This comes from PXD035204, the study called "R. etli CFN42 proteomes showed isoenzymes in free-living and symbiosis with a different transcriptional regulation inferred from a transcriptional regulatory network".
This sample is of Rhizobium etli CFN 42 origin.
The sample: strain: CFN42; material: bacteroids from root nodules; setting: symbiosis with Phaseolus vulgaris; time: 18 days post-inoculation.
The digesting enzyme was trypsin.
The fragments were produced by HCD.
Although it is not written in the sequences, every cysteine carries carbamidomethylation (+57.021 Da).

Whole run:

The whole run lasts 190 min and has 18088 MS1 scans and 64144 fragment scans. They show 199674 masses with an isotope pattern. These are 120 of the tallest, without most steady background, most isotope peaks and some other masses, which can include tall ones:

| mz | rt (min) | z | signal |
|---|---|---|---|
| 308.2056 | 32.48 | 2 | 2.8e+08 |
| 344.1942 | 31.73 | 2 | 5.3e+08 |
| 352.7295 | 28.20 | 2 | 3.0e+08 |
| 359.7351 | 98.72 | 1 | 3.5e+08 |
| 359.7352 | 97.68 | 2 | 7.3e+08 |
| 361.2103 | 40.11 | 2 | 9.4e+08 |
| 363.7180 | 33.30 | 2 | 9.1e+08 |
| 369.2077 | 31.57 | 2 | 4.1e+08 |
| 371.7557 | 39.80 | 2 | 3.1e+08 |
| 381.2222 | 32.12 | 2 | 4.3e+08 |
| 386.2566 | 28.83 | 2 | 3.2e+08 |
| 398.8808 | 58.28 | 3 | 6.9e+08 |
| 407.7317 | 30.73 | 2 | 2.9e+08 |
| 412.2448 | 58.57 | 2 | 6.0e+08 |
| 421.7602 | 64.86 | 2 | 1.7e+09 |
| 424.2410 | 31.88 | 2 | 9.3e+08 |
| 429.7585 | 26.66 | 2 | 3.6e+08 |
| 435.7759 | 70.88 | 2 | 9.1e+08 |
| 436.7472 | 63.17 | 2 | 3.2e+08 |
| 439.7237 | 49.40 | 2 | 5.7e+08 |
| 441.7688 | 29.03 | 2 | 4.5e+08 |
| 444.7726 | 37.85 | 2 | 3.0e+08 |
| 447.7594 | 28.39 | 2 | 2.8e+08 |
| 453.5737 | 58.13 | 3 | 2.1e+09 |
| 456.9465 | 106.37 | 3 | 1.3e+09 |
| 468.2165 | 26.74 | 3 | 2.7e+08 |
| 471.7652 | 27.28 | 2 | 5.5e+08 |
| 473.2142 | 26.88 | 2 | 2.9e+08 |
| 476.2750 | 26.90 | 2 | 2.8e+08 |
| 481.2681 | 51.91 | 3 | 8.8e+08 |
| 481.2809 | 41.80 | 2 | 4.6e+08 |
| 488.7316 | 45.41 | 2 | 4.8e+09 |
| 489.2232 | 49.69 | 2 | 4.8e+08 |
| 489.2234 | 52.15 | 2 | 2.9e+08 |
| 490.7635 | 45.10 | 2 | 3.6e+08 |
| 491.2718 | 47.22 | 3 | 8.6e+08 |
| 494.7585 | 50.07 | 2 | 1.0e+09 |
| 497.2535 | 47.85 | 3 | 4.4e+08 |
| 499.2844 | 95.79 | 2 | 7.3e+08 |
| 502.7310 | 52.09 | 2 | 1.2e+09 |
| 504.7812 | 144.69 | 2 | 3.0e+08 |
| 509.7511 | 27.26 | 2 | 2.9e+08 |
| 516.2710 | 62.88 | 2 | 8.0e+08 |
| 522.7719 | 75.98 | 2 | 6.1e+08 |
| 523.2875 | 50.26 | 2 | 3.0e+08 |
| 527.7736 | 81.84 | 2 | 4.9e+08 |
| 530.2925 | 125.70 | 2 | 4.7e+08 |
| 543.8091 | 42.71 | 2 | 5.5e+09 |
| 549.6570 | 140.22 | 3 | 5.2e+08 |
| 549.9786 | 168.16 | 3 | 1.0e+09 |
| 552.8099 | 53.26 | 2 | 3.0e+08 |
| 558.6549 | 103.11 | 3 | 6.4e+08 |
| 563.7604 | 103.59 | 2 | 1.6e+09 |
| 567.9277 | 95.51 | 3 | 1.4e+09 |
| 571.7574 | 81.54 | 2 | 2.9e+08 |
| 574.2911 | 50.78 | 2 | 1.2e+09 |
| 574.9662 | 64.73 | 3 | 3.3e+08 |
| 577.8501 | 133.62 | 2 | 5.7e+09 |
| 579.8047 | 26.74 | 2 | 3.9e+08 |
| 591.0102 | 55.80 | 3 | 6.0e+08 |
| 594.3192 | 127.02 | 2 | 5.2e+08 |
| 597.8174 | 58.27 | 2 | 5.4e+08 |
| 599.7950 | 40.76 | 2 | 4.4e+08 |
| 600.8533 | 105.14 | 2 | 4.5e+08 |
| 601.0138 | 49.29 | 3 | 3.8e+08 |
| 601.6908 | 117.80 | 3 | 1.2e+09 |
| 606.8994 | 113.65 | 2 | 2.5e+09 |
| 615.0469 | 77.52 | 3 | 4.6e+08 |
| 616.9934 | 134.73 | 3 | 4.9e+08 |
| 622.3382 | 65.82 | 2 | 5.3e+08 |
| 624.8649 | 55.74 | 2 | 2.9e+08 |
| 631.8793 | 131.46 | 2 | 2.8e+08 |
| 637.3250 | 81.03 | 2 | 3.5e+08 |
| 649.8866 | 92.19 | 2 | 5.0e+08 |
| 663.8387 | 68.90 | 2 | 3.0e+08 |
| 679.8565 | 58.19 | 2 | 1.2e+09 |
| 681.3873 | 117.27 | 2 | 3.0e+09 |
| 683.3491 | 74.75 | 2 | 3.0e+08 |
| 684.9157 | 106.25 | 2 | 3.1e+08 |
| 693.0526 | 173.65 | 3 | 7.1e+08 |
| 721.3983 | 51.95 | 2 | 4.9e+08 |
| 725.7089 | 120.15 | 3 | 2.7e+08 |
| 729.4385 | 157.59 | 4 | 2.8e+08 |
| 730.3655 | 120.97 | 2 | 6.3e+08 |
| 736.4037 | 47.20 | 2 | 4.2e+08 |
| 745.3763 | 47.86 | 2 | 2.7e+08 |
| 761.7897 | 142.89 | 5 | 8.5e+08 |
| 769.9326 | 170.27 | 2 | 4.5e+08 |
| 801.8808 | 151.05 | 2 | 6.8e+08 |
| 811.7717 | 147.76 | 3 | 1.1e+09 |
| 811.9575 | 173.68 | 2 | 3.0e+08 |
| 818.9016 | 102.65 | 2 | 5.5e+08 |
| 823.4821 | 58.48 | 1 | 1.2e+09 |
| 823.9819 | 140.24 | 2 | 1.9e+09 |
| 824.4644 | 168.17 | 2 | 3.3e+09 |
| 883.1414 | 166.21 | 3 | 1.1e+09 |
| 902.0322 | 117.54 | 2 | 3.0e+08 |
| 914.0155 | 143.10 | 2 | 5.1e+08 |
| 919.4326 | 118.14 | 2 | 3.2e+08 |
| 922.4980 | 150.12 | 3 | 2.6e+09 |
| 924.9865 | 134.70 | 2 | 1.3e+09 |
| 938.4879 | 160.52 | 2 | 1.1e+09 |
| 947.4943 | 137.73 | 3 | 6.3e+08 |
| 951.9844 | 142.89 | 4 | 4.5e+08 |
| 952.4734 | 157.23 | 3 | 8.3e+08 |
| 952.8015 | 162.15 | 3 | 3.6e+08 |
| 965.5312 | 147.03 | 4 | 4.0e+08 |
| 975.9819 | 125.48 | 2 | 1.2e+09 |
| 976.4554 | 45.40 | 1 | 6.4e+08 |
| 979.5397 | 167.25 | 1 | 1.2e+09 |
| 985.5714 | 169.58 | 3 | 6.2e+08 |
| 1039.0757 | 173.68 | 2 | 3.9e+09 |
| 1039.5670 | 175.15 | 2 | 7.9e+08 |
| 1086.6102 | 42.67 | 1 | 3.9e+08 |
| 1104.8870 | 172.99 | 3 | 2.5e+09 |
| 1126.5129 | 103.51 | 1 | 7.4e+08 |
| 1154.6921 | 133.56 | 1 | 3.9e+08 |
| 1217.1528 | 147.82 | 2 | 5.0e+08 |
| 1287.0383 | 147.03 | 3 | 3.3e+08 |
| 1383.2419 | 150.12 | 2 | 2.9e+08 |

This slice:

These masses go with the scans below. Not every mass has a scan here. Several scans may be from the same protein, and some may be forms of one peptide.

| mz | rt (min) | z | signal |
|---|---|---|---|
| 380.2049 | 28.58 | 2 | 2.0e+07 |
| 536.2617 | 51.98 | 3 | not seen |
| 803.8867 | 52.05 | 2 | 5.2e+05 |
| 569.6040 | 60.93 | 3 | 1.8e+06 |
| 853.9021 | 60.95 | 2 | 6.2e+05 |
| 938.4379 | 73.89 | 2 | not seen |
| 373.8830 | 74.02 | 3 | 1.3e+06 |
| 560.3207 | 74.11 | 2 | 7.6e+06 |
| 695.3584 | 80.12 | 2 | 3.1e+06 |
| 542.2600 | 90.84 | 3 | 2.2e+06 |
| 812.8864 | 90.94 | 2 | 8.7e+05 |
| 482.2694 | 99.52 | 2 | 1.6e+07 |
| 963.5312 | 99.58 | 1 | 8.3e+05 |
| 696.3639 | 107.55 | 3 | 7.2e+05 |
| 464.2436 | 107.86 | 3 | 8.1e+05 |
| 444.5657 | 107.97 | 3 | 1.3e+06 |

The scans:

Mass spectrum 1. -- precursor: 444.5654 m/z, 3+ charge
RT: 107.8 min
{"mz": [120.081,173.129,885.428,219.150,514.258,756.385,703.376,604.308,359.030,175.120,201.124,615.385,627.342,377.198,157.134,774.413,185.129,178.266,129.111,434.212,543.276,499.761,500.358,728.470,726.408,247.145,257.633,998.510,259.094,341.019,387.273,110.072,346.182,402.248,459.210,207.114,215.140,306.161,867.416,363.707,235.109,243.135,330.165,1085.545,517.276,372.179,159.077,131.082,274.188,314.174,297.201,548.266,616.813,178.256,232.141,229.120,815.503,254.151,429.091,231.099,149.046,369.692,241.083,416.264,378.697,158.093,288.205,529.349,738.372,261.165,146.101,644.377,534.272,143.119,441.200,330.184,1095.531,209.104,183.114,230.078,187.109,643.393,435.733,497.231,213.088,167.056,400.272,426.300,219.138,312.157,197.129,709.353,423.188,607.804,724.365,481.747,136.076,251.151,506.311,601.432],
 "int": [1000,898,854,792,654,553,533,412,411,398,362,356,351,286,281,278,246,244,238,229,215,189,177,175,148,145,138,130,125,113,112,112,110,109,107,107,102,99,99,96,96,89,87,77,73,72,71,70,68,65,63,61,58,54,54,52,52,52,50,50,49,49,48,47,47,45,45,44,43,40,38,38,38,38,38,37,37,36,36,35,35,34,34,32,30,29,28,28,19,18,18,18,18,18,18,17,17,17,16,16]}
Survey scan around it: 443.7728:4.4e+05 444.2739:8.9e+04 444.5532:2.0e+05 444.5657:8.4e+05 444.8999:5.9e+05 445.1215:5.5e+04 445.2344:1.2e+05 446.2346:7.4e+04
Peptide candidates:
1. VFSLEEIHAMR, 0.99
From: Plasmid partitioning protein RepAc (repAc, Q2K1S4)
What each peak is: 110.072: imm. H; 120.081: imm. F; 158.093: y1-NH3; 173.129: internal-SL-CO; 175.120: y1; 183.114: internal-SL-H2O; 201.124: internal-SL; 207.114: internal-FS-CO; 209.104: internal-HA; 215.140: internal-LE-CO; 219.150: a2; 231.099: internal-EE-CO; 235.109: internal-FS; 241.083: internal-EE-H2O; 243.135: internal-LE; 247.145: b2; 251.151: internal-IH; 257.633: y4(2+); 259.094: internal-EE; 306.161: y2; 312.157: internal-SLE-H2O; 314.174: y5(2+); 330.165: internal-SLE; 369.692: y6-H2O(2+); 372.179: internal-LEE; 377.198: y3; 378.697: y6(2+); 434.212: y7-H2O(2+); 459.210: internal-SLEE; 497.231: y4-NH3; 499.761: y8(2+); 514.258: y4; 534.272: y9-H2O(2+); 543.276: y9(2+); 607.804: y10-H2O(2+); 616.813: y10(2+); 627.342: y5; 738.372: y6-H2O; 756.385: y6; 867.416: y7-H2O; 885.428: y7; 998.510: y8; 1085.545: y9

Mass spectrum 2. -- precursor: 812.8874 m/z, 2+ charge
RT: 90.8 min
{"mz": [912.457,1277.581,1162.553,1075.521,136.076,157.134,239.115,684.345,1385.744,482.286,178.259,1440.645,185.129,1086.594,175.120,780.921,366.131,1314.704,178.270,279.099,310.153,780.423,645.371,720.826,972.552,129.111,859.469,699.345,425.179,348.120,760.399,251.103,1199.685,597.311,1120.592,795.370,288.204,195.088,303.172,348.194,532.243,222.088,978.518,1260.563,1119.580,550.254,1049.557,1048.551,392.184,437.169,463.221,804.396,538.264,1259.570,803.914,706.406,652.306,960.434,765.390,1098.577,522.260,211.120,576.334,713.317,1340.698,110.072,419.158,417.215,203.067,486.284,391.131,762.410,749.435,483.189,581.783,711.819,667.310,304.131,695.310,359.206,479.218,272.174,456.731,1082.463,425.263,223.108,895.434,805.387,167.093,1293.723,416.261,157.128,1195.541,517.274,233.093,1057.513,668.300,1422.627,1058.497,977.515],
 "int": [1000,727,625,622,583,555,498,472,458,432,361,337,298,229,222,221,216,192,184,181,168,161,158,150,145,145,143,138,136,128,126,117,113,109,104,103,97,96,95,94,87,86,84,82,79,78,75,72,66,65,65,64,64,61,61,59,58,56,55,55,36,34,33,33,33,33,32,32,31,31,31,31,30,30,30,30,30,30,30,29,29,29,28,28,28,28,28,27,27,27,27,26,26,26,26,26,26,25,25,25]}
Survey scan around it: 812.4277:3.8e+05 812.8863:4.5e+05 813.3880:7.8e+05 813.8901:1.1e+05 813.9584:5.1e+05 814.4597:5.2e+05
Peptide candidates:
1. ALYDSYVESDGHIR, 0.99
From: Probable acetyltransferase protein (RHE_CH00270, Q2KDJ3)
What each peak is: 110.072: imm. H; 136.076: imm. Y; 157.134: a2; 167.093: internal-GH-CO; 175.120: y1; 185.129: b2; 195.088: internal-GH; 203.067: internal-DS; 223.108: internal-SY-CO; 233.093: internal-SY-H2O; 251.103: internal-SY; 279.099: internal-YD; 288.204: y2; 348.120: internal-YDS-H2O; 348.194: b3; 366.131: internal-YDS; 392.184: internal-LYD; 425.263: y3; 456.731: y8(2+); 463.221: b4; 479.218: internal-LYDS; 482.286: y4; 522.260: a5; 532.243: b5-H2O; 538.264: y9(2+); 550.254: b5; 581.783: y10(2+); 597.311: y5; 684.345: y6; 695.310: b6-H2O; 711.819: y12-H2O(2+); 713.317: b6; 720.826: y12(2+); 795.370: y7-H2O; 895.434: y8-NH3; 912.457: y8; 1057.513: y9-H2O; 1058.497: y9-NH3; 1075.521: y9; 1162.553: y10; 1259.570: y11-H2O; 1260.563: y11-NH3; 1277.581: y11; 1422.627: y12-H2O; 1440.645: y12
Looks chimeric with: THADLNLVDQAATVR/2 at m/z 812.43, with 239.115: b2; 310.153: b3; 425.179: b4; 645.371: y6; 652.306: b6; 760.399: y7; 765.390: b7; 859.469: y8; 972.552: y9; 1086.594: y10; 1199.685: y11; 1314.704: y12; 1385.744: y13

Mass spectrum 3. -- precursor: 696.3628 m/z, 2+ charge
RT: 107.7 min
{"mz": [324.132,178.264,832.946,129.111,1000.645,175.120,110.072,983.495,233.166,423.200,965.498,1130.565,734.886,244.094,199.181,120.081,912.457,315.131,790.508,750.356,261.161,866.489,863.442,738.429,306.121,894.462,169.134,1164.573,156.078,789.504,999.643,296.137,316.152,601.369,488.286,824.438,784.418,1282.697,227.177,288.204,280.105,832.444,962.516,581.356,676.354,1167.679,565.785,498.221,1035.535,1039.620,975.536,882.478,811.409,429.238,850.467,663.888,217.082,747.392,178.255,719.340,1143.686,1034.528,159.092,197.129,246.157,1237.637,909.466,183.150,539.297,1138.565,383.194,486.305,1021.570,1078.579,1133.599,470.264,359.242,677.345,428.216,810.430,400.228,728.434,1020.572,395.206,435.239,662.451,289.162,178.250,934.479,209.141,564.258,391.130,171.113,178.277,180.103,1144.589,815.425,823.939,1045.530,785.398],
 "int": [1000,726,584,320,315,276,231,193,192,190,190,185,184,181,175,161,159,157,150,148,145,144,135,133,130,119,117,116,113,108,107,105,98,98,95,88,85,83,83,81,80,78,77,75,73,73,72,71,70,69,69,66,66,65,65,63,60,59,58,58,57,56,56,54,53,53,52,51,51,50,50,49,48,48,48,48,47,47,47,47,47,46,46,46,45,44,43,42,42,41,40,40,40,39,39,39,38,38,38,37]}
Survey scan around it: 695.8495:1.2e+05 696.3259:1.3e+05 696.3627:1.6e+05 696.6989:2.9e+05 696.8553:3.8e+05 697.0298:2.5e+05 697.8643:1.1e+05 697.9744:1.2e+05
Peptide candidates:
1. FLFATDDGHVIR as its M+1 isotope, 0.95
From: Uncharacterized protein YndB with AHSA1/START domain (GGE46_004600, A0A7W7EGH6)
What each peak is: 110.072: imm. H; 120.081: imm. F; 175.120: y1; 233.166: a2; 261.161: b2; 288.204: y2; 565.785: y10(2+); 581.356: y5; 811.409: y7; 912.457: y8; 983.495: y9; 1130.565: y10

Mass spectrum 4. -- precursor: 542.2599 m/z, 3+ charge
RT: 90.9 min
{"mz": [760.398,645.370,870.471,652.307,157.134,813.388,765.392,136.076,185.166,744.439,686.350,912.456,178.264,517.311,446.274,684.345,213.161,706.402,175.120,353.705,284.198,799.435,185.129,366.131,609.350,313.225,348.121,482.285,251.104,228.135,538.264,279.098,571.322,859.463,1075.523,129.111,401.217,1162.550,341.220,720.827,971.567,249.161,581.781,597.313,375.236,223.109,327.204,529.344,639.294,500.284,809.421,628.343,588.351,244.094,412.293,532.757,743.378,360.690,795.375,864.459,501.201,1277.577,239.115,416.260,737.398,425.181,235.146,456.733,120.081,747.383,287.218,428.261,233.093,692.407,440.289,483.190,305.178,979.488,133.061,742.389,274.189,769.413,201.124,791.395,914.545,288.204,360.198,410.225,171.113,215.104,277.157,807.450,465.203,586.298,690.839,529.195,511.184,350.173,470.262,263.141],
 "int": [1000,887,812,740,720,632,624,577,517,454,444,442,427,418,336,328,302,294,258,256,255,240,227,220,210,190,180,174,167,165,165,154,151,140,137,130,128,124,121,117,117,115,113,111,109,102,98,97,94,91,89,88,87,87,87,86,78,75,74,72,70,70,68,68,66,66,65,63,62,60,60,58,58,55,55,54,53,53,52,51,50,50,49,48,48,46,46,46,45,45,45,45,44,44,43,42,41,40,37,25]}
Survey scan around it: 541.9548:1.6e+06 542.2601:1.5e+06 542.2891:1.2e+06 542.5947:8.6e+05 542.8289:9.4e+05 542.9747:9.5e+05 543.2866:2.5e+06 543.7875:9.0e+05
The same neutral mass as scan 2, at another charge and at about the same time. Recurring here: that scan's y8, y8(2+), y9, y9(2+), y10, y10(2+), y11 and y12(2+).
Peptide candidates:
1. ALYDSYVESDGHIR, 0.99
From: Probable acetyltransferase protein (RHE_CH00270, Q2KDJ3)
What each peak is: 136.076: imm. Y; 157.134: a2; 175.120: y1; 185.129: b2; 288.204: y2; 348.121: internal-YDS-H2O; 350.173: internal-SYV; 366.131: internal-YDS; 456.733: y8(2+); 465.203: internal-DSYV; 482.285: y4; 529.195: internal-YDSY; 538.264: y9(2+); 581.781: y10(2+); 597.313: y5; 639.294: y11(2+); 684.345: y6; 720.827: y12(2+); 795.375: y7-H2O; 813.388: y7; 912.456: y8; 1075.523: y9; 1162.550: y10; 1277.577: y11
Looks chimeric with: THADLNLVDQAATVR/3 at m/z 541.95, with 239.115: b2; 274.189: y2; 375.236: y3; 425.181: b4; 446.274: y4; 517.311: y5; 645.370: y6; 652.307: b6; 760.398: y7; 765.392: b7; 859.463: y8; 864.459: b8; 979.488: b9

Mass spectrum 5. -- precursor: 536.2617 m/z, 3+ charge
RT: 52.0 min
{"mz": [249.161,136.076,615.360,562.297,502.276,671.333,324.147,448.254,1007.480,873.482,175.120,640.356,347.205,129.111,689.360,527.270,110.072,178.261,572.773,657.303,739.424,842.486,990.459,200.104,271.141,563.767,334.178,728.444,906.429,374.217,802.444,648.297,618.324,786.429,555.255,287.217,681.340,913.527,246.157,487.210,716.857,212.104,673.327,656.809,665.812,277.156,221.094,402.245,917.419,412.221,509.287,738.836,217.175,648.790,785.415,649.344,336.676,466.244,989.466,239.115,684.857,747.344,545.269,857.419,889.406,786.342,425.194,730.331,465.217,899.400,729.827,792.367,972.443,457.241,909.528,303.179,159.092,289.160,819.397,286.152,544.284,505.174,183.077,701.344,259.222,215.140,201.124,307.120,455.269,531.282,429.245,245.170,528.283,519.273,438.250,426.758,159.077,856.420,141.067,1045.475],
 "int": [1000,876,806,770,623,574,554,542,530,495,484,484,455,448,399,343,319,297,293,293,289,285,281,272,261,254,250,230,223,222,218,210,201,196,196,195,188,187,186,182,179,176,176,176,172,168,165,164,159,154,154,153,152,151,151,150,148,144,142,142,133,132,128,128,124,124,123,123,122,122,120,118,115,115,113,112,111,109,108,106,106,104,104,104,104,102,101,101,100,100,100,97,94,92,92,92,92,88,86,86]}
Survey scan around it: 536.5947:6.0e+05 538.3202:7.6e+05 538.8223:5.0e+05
Peptide candidates:
1. LYWHTSEQNTTAR, 0.99
From: Probable acetyltransferase protein (RHE_CH00270, Q2KDJ3)
What each peak is: 110.072: imm. H; 136.076: imm. Y; 159.092: imm. W; 175.120: y1; 246.157: y2; 249.161: a2; 277.156: b2; 336.676: y6-H2O(2+); 347.205: y3; 425.194: internal-WHT; 448.254: y4; 487.210: internal-YWH; 544.284: y5-H2O; 545.269: y5-NH3; 562.297: y5; 563.767: y10-H2O(2+); 572.773: y10(2+); 656.809: y11-H2O(2+); 657.303: y11-NH3(2+); 665.812: y11(2+); 673.327: y6-NH3; 701.344: b5; 738.836: y12-NH3(2+); 747.344: y12(2+); 819.397: y7; 889.406: y8-NH3; 899.400: b7-H2O; 906.429: y8; 917.419: b7; 989.466: y9-H2O; 990.459: y9-NH3; 1007.480: y9; 1045.475: b8
Looks chimeric with: AQALASEVAGR/2 at m/z 536.79, with 200.104: b2; 271.141: b3; 303.179: y3; 402.245: y4; 618.324: y6; 689.360: y7; 802.444: y8; 873.482: y9

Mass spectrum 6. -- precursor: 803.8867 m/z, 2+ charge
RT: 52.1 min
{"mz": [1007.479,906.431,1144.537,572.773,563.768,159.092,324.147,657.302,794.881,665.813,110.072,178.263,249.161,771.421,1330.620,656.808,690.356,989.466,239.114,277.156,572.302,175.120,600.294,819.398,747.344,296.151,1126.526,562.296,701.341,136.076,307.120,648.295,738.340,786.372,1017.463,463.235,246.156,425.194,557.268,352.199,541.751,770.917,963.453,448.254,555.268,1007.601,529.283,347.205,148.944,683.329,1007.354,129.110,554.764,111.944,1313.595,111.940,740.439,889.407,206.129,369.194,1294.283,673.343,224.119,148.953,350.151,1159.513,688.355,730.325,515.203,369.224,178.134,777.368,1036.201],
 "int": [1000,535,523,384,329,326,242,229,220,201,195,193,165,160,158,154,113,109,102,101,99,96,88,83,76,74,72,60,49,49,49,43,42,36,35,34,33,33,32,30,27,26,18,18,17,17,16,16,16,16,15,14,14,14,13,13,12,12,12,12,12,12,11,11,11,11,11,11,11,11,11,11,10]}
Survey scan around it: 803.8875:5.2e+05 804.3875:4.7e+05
The same neutral mass as scan 5, at another charge and at about the same time. Recurring here: that scan's y4, y5, y7, y8, y9, y10(2+), y11(2+) and y12(2+).
Peptide candidates:
1. LYWHTSEQNTTAR, 0.99
From: Probable acetyltransferase protein (RHE_CH00270, Q2KDJ3)
What each peak is: 110.072: imm. H; 136.076: imm. Y; 159.092: imm. W; 175.120: y1; 239.114: internal-HT; 246.156: y2; 249.161: a2; 277.156: b2; 296.151: internal-WH-CO; 324.147: internal-WH; 347.205: y3; 350.151: internal-YW; 425.194: internal-WHT; 448.254: y4; 463.235: b3; 562.296: y5; 563.768: y10-H2O(2+); 572.302: a4; 572.773: y10(2+); 600.294: b4; 656.808: y11-H2O(2+); 657.302: y11-NH3(2+); 665.813: y11(2+); 673.343: a5; 683.329: b5-H2O; 690.356: y6; 701.341: b5; 738.340: y12-H2O(2+); 747.344: y12(2+); 794.881: prec-H2O(2+); 819.398: y7; 889.407: y8-NH3; 906.431: y8; 989.466: y9-H2O; 1007.479: y9; 1126.526: y10-H2O; 1144.537: y10; 1159.513: b9; 1313.595: y11-NH3; 1330.620: y11

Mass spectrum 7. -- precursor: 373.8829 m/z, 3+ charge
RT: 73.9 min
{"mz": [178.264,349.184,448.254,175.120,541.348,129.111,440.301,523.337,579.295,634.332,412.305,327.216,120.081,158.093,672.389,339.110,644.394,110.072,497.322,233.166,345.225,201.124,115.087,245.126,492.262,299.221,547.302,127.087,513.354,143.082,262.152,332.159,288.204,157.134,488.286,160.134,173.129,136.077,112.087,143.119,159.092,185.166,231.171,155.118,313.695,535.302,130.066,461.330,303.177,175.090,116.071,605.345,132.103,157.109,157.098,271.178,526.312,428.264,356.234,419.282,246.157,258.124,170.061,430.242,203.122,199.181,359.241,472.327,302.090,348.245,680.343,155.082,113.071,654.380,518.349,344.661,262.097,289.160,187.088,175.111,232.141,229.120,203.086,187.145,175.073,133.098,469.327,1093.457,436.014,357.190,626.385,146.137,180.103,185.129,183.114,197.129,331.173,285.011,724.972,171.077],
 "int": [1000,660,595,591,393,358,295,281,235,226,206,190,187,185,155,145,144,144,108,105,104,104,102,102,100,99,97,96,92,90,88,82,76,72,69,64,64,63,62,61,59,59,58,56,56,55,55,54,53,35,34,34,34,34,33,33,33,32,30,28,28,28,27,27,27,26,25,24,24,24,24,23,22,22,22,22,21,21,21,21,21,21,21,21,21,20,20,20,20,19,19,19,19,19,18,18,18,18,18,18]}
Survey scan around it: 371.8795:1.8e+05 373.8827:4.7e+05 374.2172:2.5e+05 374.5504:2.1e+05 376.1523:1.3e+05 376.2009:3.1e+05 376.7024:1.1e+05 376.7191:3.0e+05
Peptide candidates:
1. RGLLTMVSSR, 0.99
From: Small ribosomal subunit protein uS15 (rpsO, Q2KDZ9)
What each peak is: 112.087: imm. R-NH3; 157.109: y1-H2O; 158.093: y1-NH3; 175.073: internal-SS; 175.120: y1; 245.126: y2-NH3; 262.152: y2; 271.178: b5(2+); 299.221: a3; 327.216: b3; 331.173: y3-H2O; 332.159: y3-NH3; 349.184: y3; 412.305: a4; 430.242: y4-H2O; 440.301: b4; 448.254: y4; 513.354: a5; 523.337: b5-H2O; 541.348: b5; 579.295: y5; 644.394: a6; 654.380: b6-H2O; 672.389: b6; 680.343: y6

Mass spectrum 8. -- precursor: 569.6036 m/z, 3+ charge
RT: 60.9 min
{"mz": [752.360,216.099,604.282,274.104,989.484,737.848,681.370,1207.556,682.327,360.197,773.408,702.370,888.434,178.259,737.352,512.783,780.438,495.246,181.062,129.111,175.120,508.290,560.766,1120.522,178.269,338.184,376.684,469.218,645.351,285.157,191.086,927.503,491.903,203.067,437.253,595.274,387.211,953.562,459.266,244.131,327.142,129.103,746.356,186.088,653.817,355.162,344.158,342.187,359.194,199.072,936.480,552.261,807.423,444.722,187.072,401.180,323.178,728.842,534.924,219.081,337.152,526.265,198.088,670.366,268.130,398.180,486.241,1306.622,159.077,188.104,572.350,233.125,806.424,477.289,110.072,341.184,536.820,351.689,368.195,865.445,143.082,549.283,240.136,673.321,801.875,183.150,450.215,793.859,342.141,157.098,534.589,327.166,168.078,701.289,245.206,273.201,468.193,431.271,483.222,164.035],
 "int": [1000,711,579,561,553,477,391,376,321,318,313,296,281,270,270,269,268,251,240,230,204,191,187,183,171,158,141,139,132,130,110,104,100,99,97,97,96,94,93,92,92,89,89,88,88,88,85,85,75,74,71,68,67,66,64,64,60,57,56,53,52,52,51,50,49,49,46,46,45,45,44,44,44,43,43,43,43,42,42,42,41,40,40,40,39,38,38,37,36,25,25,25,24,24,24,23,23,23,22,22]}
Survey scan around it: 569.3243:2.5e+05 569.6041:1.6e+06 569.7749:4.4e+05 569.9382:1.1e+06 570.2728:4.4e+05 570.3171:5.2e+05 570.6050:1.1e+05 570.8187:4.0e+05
Peptide candidates:
1. SQQGVSMTDAGHAVYR, 0.99
From: HTH-type transcriptional regulator TtuA (RHE_PC00185, Q2K1M8)
What each peak is: 110.072: imm. H; 129.103: internal-GV-CO; 157.098: internal-GV; 159.077: internal-DA-CO; 175.120: y1; 186.088: internal-QG; 187.072: internal-DA; 188.104: a2; 191.086: internal-SM-CO; 198.088: b2-H2O; 199.072: b2-NH3; 216.099: b2; 219.081: internal-SM; 244.131: internal-GVS; 285.157: internal-QGV; 323.178: y5(2+); 338.184: y2; 344.158: b3; 351.689: y6(2+); 387.211: y7(2+); 401.180: b4; 437.253: y3; 444.722: y8(2+); 483.222: b5-NH3; 486.241: y9-H2O(2+); 495.246: y9(2+); 508.290: y4; 560.766: y10(2+); 595.274: y11-H2O(2+); 604.282: y11(2+); 645.351: y5; 653.817: y12(2+); 673.321: y13-H2O(2+); 682.327: y13(2+); 701.289: b7-NH3; 702.370: y6; 737.352: y14-H2O(2+); 737.848: y14-NH3(2+); 746.356: y14(2+); 773.408: y7; 801.875: y15-NH3(2+); 888.434: y8; 989.484: y9; 1120.522: y10; 1207.556: y11; 1306.622: y12
Looks chimeric with: SDALPESYTR/2 at m/z 569.77, with 203.067: b2; 274.104: b3; 526.265: y4; 752.360: y6; 865.445: y7; 936.480: y8

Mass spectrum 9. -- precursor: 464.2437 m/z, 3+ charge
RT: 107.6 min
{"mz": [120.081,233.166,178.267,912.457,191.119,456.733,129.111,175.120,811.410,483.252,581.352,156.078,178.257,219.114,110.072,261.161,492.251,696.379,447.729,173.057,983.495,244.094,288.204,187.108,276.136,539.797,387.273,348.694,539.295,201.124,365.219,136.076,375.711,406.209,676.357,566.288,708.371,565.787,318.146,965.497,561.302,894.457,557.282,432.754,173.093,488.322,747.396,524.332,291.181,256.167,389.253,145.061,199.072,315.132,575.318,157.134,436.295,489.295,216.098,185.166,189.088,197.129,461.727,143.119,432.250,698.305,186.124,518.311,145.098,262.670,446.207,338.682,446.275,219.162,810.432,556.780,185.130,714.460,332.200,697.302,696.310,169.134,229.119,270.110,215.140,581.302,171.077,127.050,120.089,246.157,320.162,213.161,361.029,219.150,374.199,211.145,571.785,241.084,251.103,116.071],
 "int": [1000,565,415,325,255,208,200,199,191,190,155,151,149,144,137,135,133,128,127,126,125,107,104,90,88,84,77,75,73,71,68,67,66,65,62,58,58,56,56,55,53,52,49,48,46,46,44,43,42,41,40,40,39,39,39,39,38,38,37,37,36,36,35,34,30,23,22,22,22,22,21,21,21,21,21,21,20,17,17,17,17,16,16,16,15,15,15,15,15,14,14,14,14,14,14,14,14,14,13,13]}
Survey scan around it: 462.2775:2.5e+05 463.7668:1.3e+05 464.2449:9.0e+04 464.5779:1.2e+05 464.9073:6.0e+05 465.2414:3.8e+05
Peptide candidates:
1. FLFATDDGHVIR, 0.99
From: Uncharacterized protein YndB with AHSA1/START domain (GGE46_004600, A0A7W7EGH6)
What each peak is: 110.072: imm. H; 120.081: imm. F; 145.061: internal-DG-CO; 145.098: internal-AT-CO; 173.057: internal-DG; 173.093: internal-AT; 175.120: y1; 185.166: internal-VI-CO; 191.119: internal-FA-CO; 213.161: internal-VI; 219.114: internal-FA; 233.166: a2; 261.161: b2; 262.670: y4(2+); 288.204: y2; 291.181: y5(2+); 320.162: internal-FAT; 332.200: internal-LFA; 348.694: y6(2+); 387.273: y3; 406.209: y7(2+); 447.729: y8-H2O(2+); 456.733: y8(2+); 492.251: y9(2+); 524.332: y4; 556.780: y10-H2O(2+); 565.787: y10(2+); 566.288: y10(2+) M+1; 581.352: y5; 696.379: y6; 811.410: y7; 912.457: y8; 983.495: y9

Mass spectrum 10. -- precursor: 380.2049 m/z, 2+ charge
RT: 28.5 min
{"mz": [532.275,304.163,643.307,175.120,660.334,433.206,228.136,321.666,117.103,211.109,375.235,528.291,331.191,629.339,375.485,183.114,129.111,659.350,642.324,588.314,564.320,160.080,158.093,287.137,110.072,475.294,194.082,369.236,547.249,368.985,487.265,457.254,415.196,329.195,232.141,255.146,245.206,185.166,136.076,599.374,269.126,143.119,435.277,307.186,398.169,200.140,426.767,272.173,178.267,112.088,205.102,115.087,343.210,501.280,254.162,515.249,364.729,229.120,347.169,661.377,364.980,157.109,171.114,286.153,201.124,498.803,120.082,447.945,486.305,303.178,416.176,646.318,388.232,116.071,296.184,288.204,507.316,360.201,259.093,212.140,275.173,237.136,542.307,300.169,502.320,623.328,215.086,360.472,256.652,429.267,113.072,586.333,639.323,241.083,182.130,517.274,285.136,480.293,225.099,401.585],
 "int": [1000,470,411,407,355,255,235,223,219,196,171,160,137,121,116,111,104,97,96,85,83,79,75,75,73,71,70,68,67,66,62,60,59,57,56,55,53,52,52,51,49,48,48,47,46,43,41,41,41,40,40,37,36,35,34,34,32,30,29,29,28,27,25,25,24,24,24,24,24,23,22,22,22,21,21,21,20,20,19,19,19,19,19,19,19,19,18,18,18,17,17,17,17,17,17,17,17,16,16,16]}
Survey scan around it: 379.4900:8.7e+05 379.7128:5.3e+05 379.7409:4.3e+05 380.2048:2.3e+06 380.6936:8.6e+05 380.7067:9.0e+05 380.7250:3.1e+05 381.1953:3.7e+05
Peptide candidates:
1. VAEIDGR, 0.25
2. something unlisted, 0.75
From: Probable acetyltransferase protein (RHE_CH00270, Q2KDJ3), if the peptide is right
What each peak is: 112.088: imm. R-NH3; 143.119: a2; 157.109: y1-H2O; 158.093: y1-NH3; 171.114: b2; 175.120: y1; 232.141: y2; 321.666: y6-H2O(2+); 347.169: y3; 642.324: y6-H2O; 643.307: y6-NH3; 660.334: y6

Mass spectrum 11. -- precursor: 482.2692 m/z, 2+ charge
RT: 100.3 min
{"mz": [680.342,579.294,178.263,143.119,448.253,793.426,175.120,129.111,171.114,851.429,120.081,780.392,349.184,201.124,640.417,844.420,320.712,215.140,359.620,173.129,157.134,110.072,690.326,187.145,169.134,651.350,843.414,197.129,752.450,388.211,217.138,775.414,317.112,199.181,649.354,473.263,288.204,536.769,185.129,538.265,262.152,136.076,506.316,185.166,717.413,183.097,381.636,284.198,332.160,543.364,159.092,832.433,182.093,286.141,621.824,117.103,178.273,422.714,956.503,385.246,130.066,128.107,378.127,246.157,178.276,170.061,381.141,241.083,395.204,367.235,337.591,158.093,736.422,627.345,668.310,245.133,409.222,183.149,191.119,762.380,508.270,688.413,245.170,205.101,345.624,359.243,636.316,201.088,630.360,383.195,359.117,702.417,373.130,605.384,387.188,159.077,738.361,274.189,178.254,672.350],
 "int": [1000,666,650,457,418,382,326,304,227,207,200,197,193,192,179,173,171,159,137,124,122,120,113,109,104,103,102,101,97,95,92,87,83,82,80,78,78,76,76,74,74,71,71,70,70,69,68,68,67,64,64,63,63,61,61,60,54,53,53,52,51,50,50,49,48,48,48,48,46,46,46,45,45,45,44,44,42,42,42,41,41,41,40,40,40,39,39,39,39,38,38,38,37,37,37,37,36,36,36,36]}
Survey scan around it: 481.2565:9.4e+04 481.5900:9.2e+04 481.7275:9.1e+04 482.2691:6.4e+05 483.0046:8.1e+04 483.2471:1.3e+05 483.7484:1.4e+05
Compared with scan 7, this peptide measures about 156.10 Da lighter. Shared peaks include that scan's y1, y2, y3, y4, y5 and y6. Moved by the same mass: scan 7's b3 to 171.114 (b2 here), b4 to 284.198 (b3 here), b5 to 385.246 (b4 here).
Peptide candidates:
1. GLLTMVSSR, 0.99
From: Small ribosomal subunit protein uS15 (rpsO, Q2KDZ9)
What each peak is: 143.119: a2; 158.093: y1-NH3; 171.114: b2; 175.120: y1; 262.152: y2; 284.198: b3; 332.160: y3-NH3; 349.184: y3; 367.235: b4-H2O; 385.246: b4; 388.211: y7-H2O(2+); 448.253: y4; 473.263: prec-H2O(2+); 579.294: y5; 680.342: y6; 775.414: y7-H2O; 793.426: y7

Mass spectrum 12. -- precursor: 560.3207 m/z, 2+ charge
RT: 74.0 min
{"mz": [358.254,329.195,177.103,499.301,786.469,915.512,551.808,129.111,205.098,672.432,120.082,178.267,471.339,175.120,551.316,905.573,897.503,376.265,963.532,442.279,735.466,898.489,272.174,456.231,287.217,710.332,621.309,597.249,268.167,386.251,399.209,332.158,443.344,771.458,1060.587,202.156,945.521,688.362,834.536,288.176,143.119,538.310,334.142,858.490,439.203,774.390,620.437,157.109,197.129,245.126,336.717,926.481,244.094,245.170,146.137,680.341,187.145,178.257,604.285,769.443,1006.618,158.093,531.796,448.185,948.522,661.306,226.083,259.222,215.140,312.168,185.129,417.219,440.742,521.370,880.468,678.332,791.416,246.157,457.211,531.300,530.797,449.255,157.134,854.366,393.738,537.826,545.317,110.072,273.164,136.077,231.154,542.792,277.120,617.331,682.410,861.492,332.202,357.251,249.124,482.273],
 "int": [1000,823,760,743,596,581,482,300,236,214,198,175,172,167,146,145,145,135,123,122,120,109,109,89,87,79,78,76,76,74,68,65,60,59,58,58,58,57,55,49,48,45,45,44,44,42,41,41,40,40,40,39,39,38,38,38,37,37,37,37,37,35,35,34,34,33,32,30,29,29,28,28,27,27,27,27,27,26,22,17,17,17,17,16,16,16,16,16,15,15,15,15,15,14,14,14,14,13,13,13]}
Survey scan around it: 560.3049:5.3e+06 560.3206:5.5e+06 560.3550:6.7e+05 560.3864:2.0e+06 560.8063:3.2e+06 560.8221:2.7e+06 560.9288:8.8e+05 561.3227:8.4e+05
Peptide candidates:
1. RGLLTMVSSR, 0.98
From: Small ribosomal subunit protein uS15 (rpsO, Q2KDZ9)
What each peak is: 157.109: y1-H2O; 158.093: y1-NH3; 175.120: y1; 245.126: y2-NH3; 332.158: y3-NH3; 482.273: y9(2+); 551.316: prec-H2O(2+); 551.808: prec-NH3(2+); 680.341: y6; 771.458: b7; 858.490: b8; 945.521: b9; 963.532: y9

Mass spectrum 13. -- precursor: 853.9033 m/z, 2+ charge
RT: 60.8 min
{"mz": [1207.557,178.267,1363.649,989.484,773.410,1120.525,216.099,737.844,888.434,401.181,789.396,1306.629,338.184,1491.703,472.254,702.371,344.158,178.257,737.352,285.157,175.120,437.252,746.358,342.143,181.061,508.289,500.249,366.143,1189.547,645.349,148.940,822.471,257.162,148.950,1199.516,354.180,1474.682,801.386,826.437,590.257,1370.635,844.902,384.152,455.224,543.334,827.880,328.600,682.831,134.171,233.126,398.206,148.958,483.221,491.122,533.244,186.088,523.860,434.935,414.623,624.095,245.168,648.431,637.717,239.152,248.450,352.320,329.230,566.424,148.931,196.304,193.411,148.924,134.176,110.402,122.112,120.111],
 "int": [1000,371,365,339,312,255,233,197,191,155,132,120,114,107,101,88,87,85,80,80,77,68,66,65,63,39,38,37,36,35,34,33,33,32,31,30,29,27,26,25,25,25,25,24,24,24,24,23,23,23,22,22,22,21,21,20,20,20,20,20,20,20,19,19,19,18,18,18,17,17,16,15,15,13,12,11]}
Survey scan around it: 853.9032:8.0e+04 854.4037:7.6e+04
The same neutral mass as scan 8, in a different charge state and at about the same time. The peaks in common include scan 8's y6, y7, y8, y9, y10, y11, y12 and y14(2+).
Peptide candidates:
1. SQQGVSMTDAGHAVYR, 0.99
From: HTH-type transcriptional regulator TtuA (RHE_PC00185, Q2K1M8)
What each peak is: 175.120: y1; 186.088: internal-QG; 216.099: b2; 285.157: internal-QGV; 338.184: y2; 344.158: b3; 384.152: b4-NH3; 401.181: b4; 437.252: y3; 472.254: a5; 483.221: b5-NH3; 500.249: b5; 508.289: y4; 645.349: y5; 702.371: y6; 737.352: y14-H2O(2+); 737.844: y14-NH3(2+); 746.358: y14(2+); 773.410: y7; 801.386: y15-H2O(2+); 844.902: prec-H2O(2+); 888.434: y8; 989.484: y9; 1120.525: y10; 1189.547: y11-H2O; 1199.516: b12; 1207.557: y11; 1306.629: y12; 1363.649: y13; 1474.682: y14-NH3; 1491.703: y14

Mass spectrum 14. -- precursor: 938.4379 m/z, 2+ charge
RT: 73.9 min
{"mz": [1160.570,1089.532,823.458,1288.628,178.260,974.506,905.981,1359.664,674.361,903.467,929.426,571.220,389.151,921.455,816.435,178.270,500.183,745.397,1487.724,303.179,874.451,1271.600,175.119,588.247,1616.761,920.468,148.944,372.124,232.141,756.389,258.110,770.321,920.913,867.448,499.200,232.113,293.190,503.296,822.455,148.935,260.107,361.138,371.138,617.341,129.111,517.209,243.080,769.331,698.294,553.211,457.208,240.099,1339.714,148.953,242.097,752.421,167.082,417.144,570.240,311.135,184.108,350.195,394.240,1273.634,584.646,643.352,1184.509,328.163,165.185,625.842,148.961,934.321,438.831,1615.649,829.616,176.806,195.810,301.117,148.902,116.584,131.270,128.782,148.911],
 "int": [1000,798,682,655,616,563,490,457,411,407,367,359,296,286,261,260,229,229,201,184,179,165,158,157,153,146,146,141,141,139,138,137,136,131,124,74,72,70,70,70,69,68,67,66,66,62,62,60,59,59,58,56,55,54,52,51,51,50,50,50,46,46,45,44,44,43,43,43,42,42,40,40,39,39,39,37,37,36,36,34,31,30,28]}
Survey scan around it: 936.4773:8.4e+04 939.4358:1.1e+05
Peptide candidates:
1. QMEQAQADASAAGNSLAGR, 0.99
From: HTH-type transcriptional regulator TtuA (RHE_PC00185, Q2K1M8)
What each peak is: 175.119: y1; 232.113: a2; 232.141: y2; 240.099: internal-EQ-H2O; 242.097: b2-H2O; 243.080: b2-NH3; 258.110: internal-EQ; 260.107: b2; 303.179: y3; 328.163: internal-QAQ; 371.138: b3-H2O; 372.124: b3-NH3; 389.151: b3; 457.208: internal-EQAQ; 499.200: b4-H2O; 500.183: b4-NH3; 503.296: y5; 517.209: b4; 570.240: b5-H2O; 571.220: b5-NH3; 588.247: b5; 617.341: y6; 674.361: y7; 698.294: b6-H2O; 745.397: y8; 769.331: b7-H2O; 770.321: b7-NH3; 816.435: y9; 903.467: y10; 929.426: prec-H2O(2+); 974.506: y11; 1089.532: y12; 1160.570: y13; 1184.509: b12-H2O; 1271.600: y14-NH3; 1288.628: y14; 1359.664: y15; 1487.724: y16; 1616.761: y17

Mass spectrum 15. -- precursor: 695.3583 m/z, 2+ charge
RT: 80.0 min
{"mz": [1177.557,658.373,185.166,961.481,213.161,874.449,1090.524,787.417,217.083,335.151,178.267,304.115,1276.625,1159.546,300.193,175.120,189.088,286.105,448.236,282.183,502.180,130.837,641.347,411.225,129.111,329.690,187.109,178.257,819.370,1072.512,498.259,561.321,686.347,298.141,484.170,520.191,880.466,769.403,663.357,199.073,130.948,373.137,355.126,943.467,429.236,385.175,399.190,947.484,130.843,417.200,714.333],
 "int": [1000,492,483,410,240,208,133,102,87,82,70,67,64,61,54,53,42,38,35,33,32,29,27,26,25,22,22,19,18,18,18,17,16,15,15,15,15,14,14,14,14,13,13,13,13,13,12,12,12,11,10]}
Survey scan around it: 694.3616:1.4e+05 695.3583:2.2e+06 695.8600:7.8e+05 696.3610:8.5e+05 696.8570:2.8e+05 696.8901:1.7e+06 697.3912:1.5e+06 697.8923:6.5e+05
Peptide candidates:
1. IVSESSEPLICR, 0.99
From: HTH-type transcriptional regulator TtuA (RHE_PC00185, Q2K1M8)
What each peak is: 175.120: y1; 185.166: a2; 187.109: internal-VS; 189.088: internal-SE-CO; 199.073: internal-SE-H2O; 213.161: b2; 217.083: internal-SE; 282.183: b3-H2O; 286.105: internal-SES-H2O; 300.193: b3; 304.115: internal-SES; 335.151: y2; 411.225: b4-H2O; 429.236: b4; 448.236: y3; 498.259: b5-H2O; 561.321: y4; 641.347: y5-NH3; 658.373: y5; 686.347: prec-H2O(2+); 714.333: b7-H2O; 769.403: y6-H2O; 787.417: y6; 874.449: y7; 943.467: y8-H2O; 961.481: y8; 1072.512: y9-H2O; 1090.524: y9; 1159.546: y10-H2O; 1177.557: y10; 1276.625: y11

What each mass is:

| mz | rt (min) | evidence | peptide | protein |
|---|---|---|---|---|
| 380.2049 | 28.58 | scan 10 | VAEIDGR (only a guess) | Probable acetyltransferase protein (Q2KDJ3), if the peptide is right |
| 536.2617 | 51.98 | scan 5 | LYWHTSEQNTTAR | Probable acetyltransferase protein (Q2KDJ3) |
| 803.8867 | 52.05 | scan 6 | LYWHTSEQNTTAR | Probable acetyltransferase protein (Q2KDJ3) |
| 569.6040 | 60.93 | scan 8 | SQQGVSMTDAGHAVYR | HTH-type transcriptional regulator TtuA (Q2K1M8) |
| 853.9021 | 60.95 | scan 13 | SQQGVSMTDAGHAVYR | HTH-type transcriptional regulator TtuA (Q2K1M8) |
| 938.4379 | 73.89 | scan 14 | QMEQAQADASAAGNSLAGR | HTH-type transcriptional regulator TtuA (Q2K1M8) |
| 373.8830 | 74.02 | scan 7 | RGLLTMVSSR | rpsO |
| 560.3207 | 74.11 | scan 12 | RGLLTMVSSR | rpsO |
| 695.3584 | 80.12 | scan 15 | IVSESSEPLICR | HTH-type transcriptional regulator TtuA (Q2K1M8) |
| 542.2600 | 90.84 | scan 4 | ALYDSYVESDGHIR | Probable acetyltransferase protein (Q2KDJ3) |
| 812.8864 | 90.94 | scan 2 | ALYDSYVESDGHIR | Probable acetyltransferase protein (Q2KDJ3) |
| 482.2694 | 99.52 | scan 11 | GLLTMVSSR | rpsO |
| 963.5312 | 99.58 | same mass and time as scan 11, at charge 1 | GLLTMVSSR | rpsO |
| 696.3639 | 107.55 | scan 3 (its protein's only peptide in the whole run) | FLFATDDGHVIR as its M+1 isotope | Uncharacterized protein YndB with AHSA1/START domain (A0A7W7EGH6) (rests on one peptide) |
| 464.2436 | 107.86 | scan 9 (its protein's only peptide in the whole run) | FLFATDDGHVIR | Uncharacterized protein YndB with AHSA1/START domain (A0A7W7EGH6) (rests on one peptide) |
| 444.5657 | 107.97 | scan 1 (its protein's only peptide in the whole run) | VFSLEEIHAMR | repAc (rests on one peptide) |

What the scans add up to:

- Scans 2, 4, 5 and 6: 2 peptides of Probable acetyltransferase protein (RHE_CH00270, Q2KDJ3). These scans cover residues 116-142 of its 147 residues. Scan 10 may belong here too.
- Scans 7, 11 and 12: 2 peptides of Small ribosomal subunit protein uS15 (rpsO, Q2KDZ9). These scans cover residues 54-63 of its 89 residues.
- Scans 8, 13, 14 and 15: 3 peptides of HTH-type transcriptional regulator TtuA (RHE_PC00185, Q2K1M8). These scans cover residues 51-66, 74-92 and 250-261 of its 301 residues.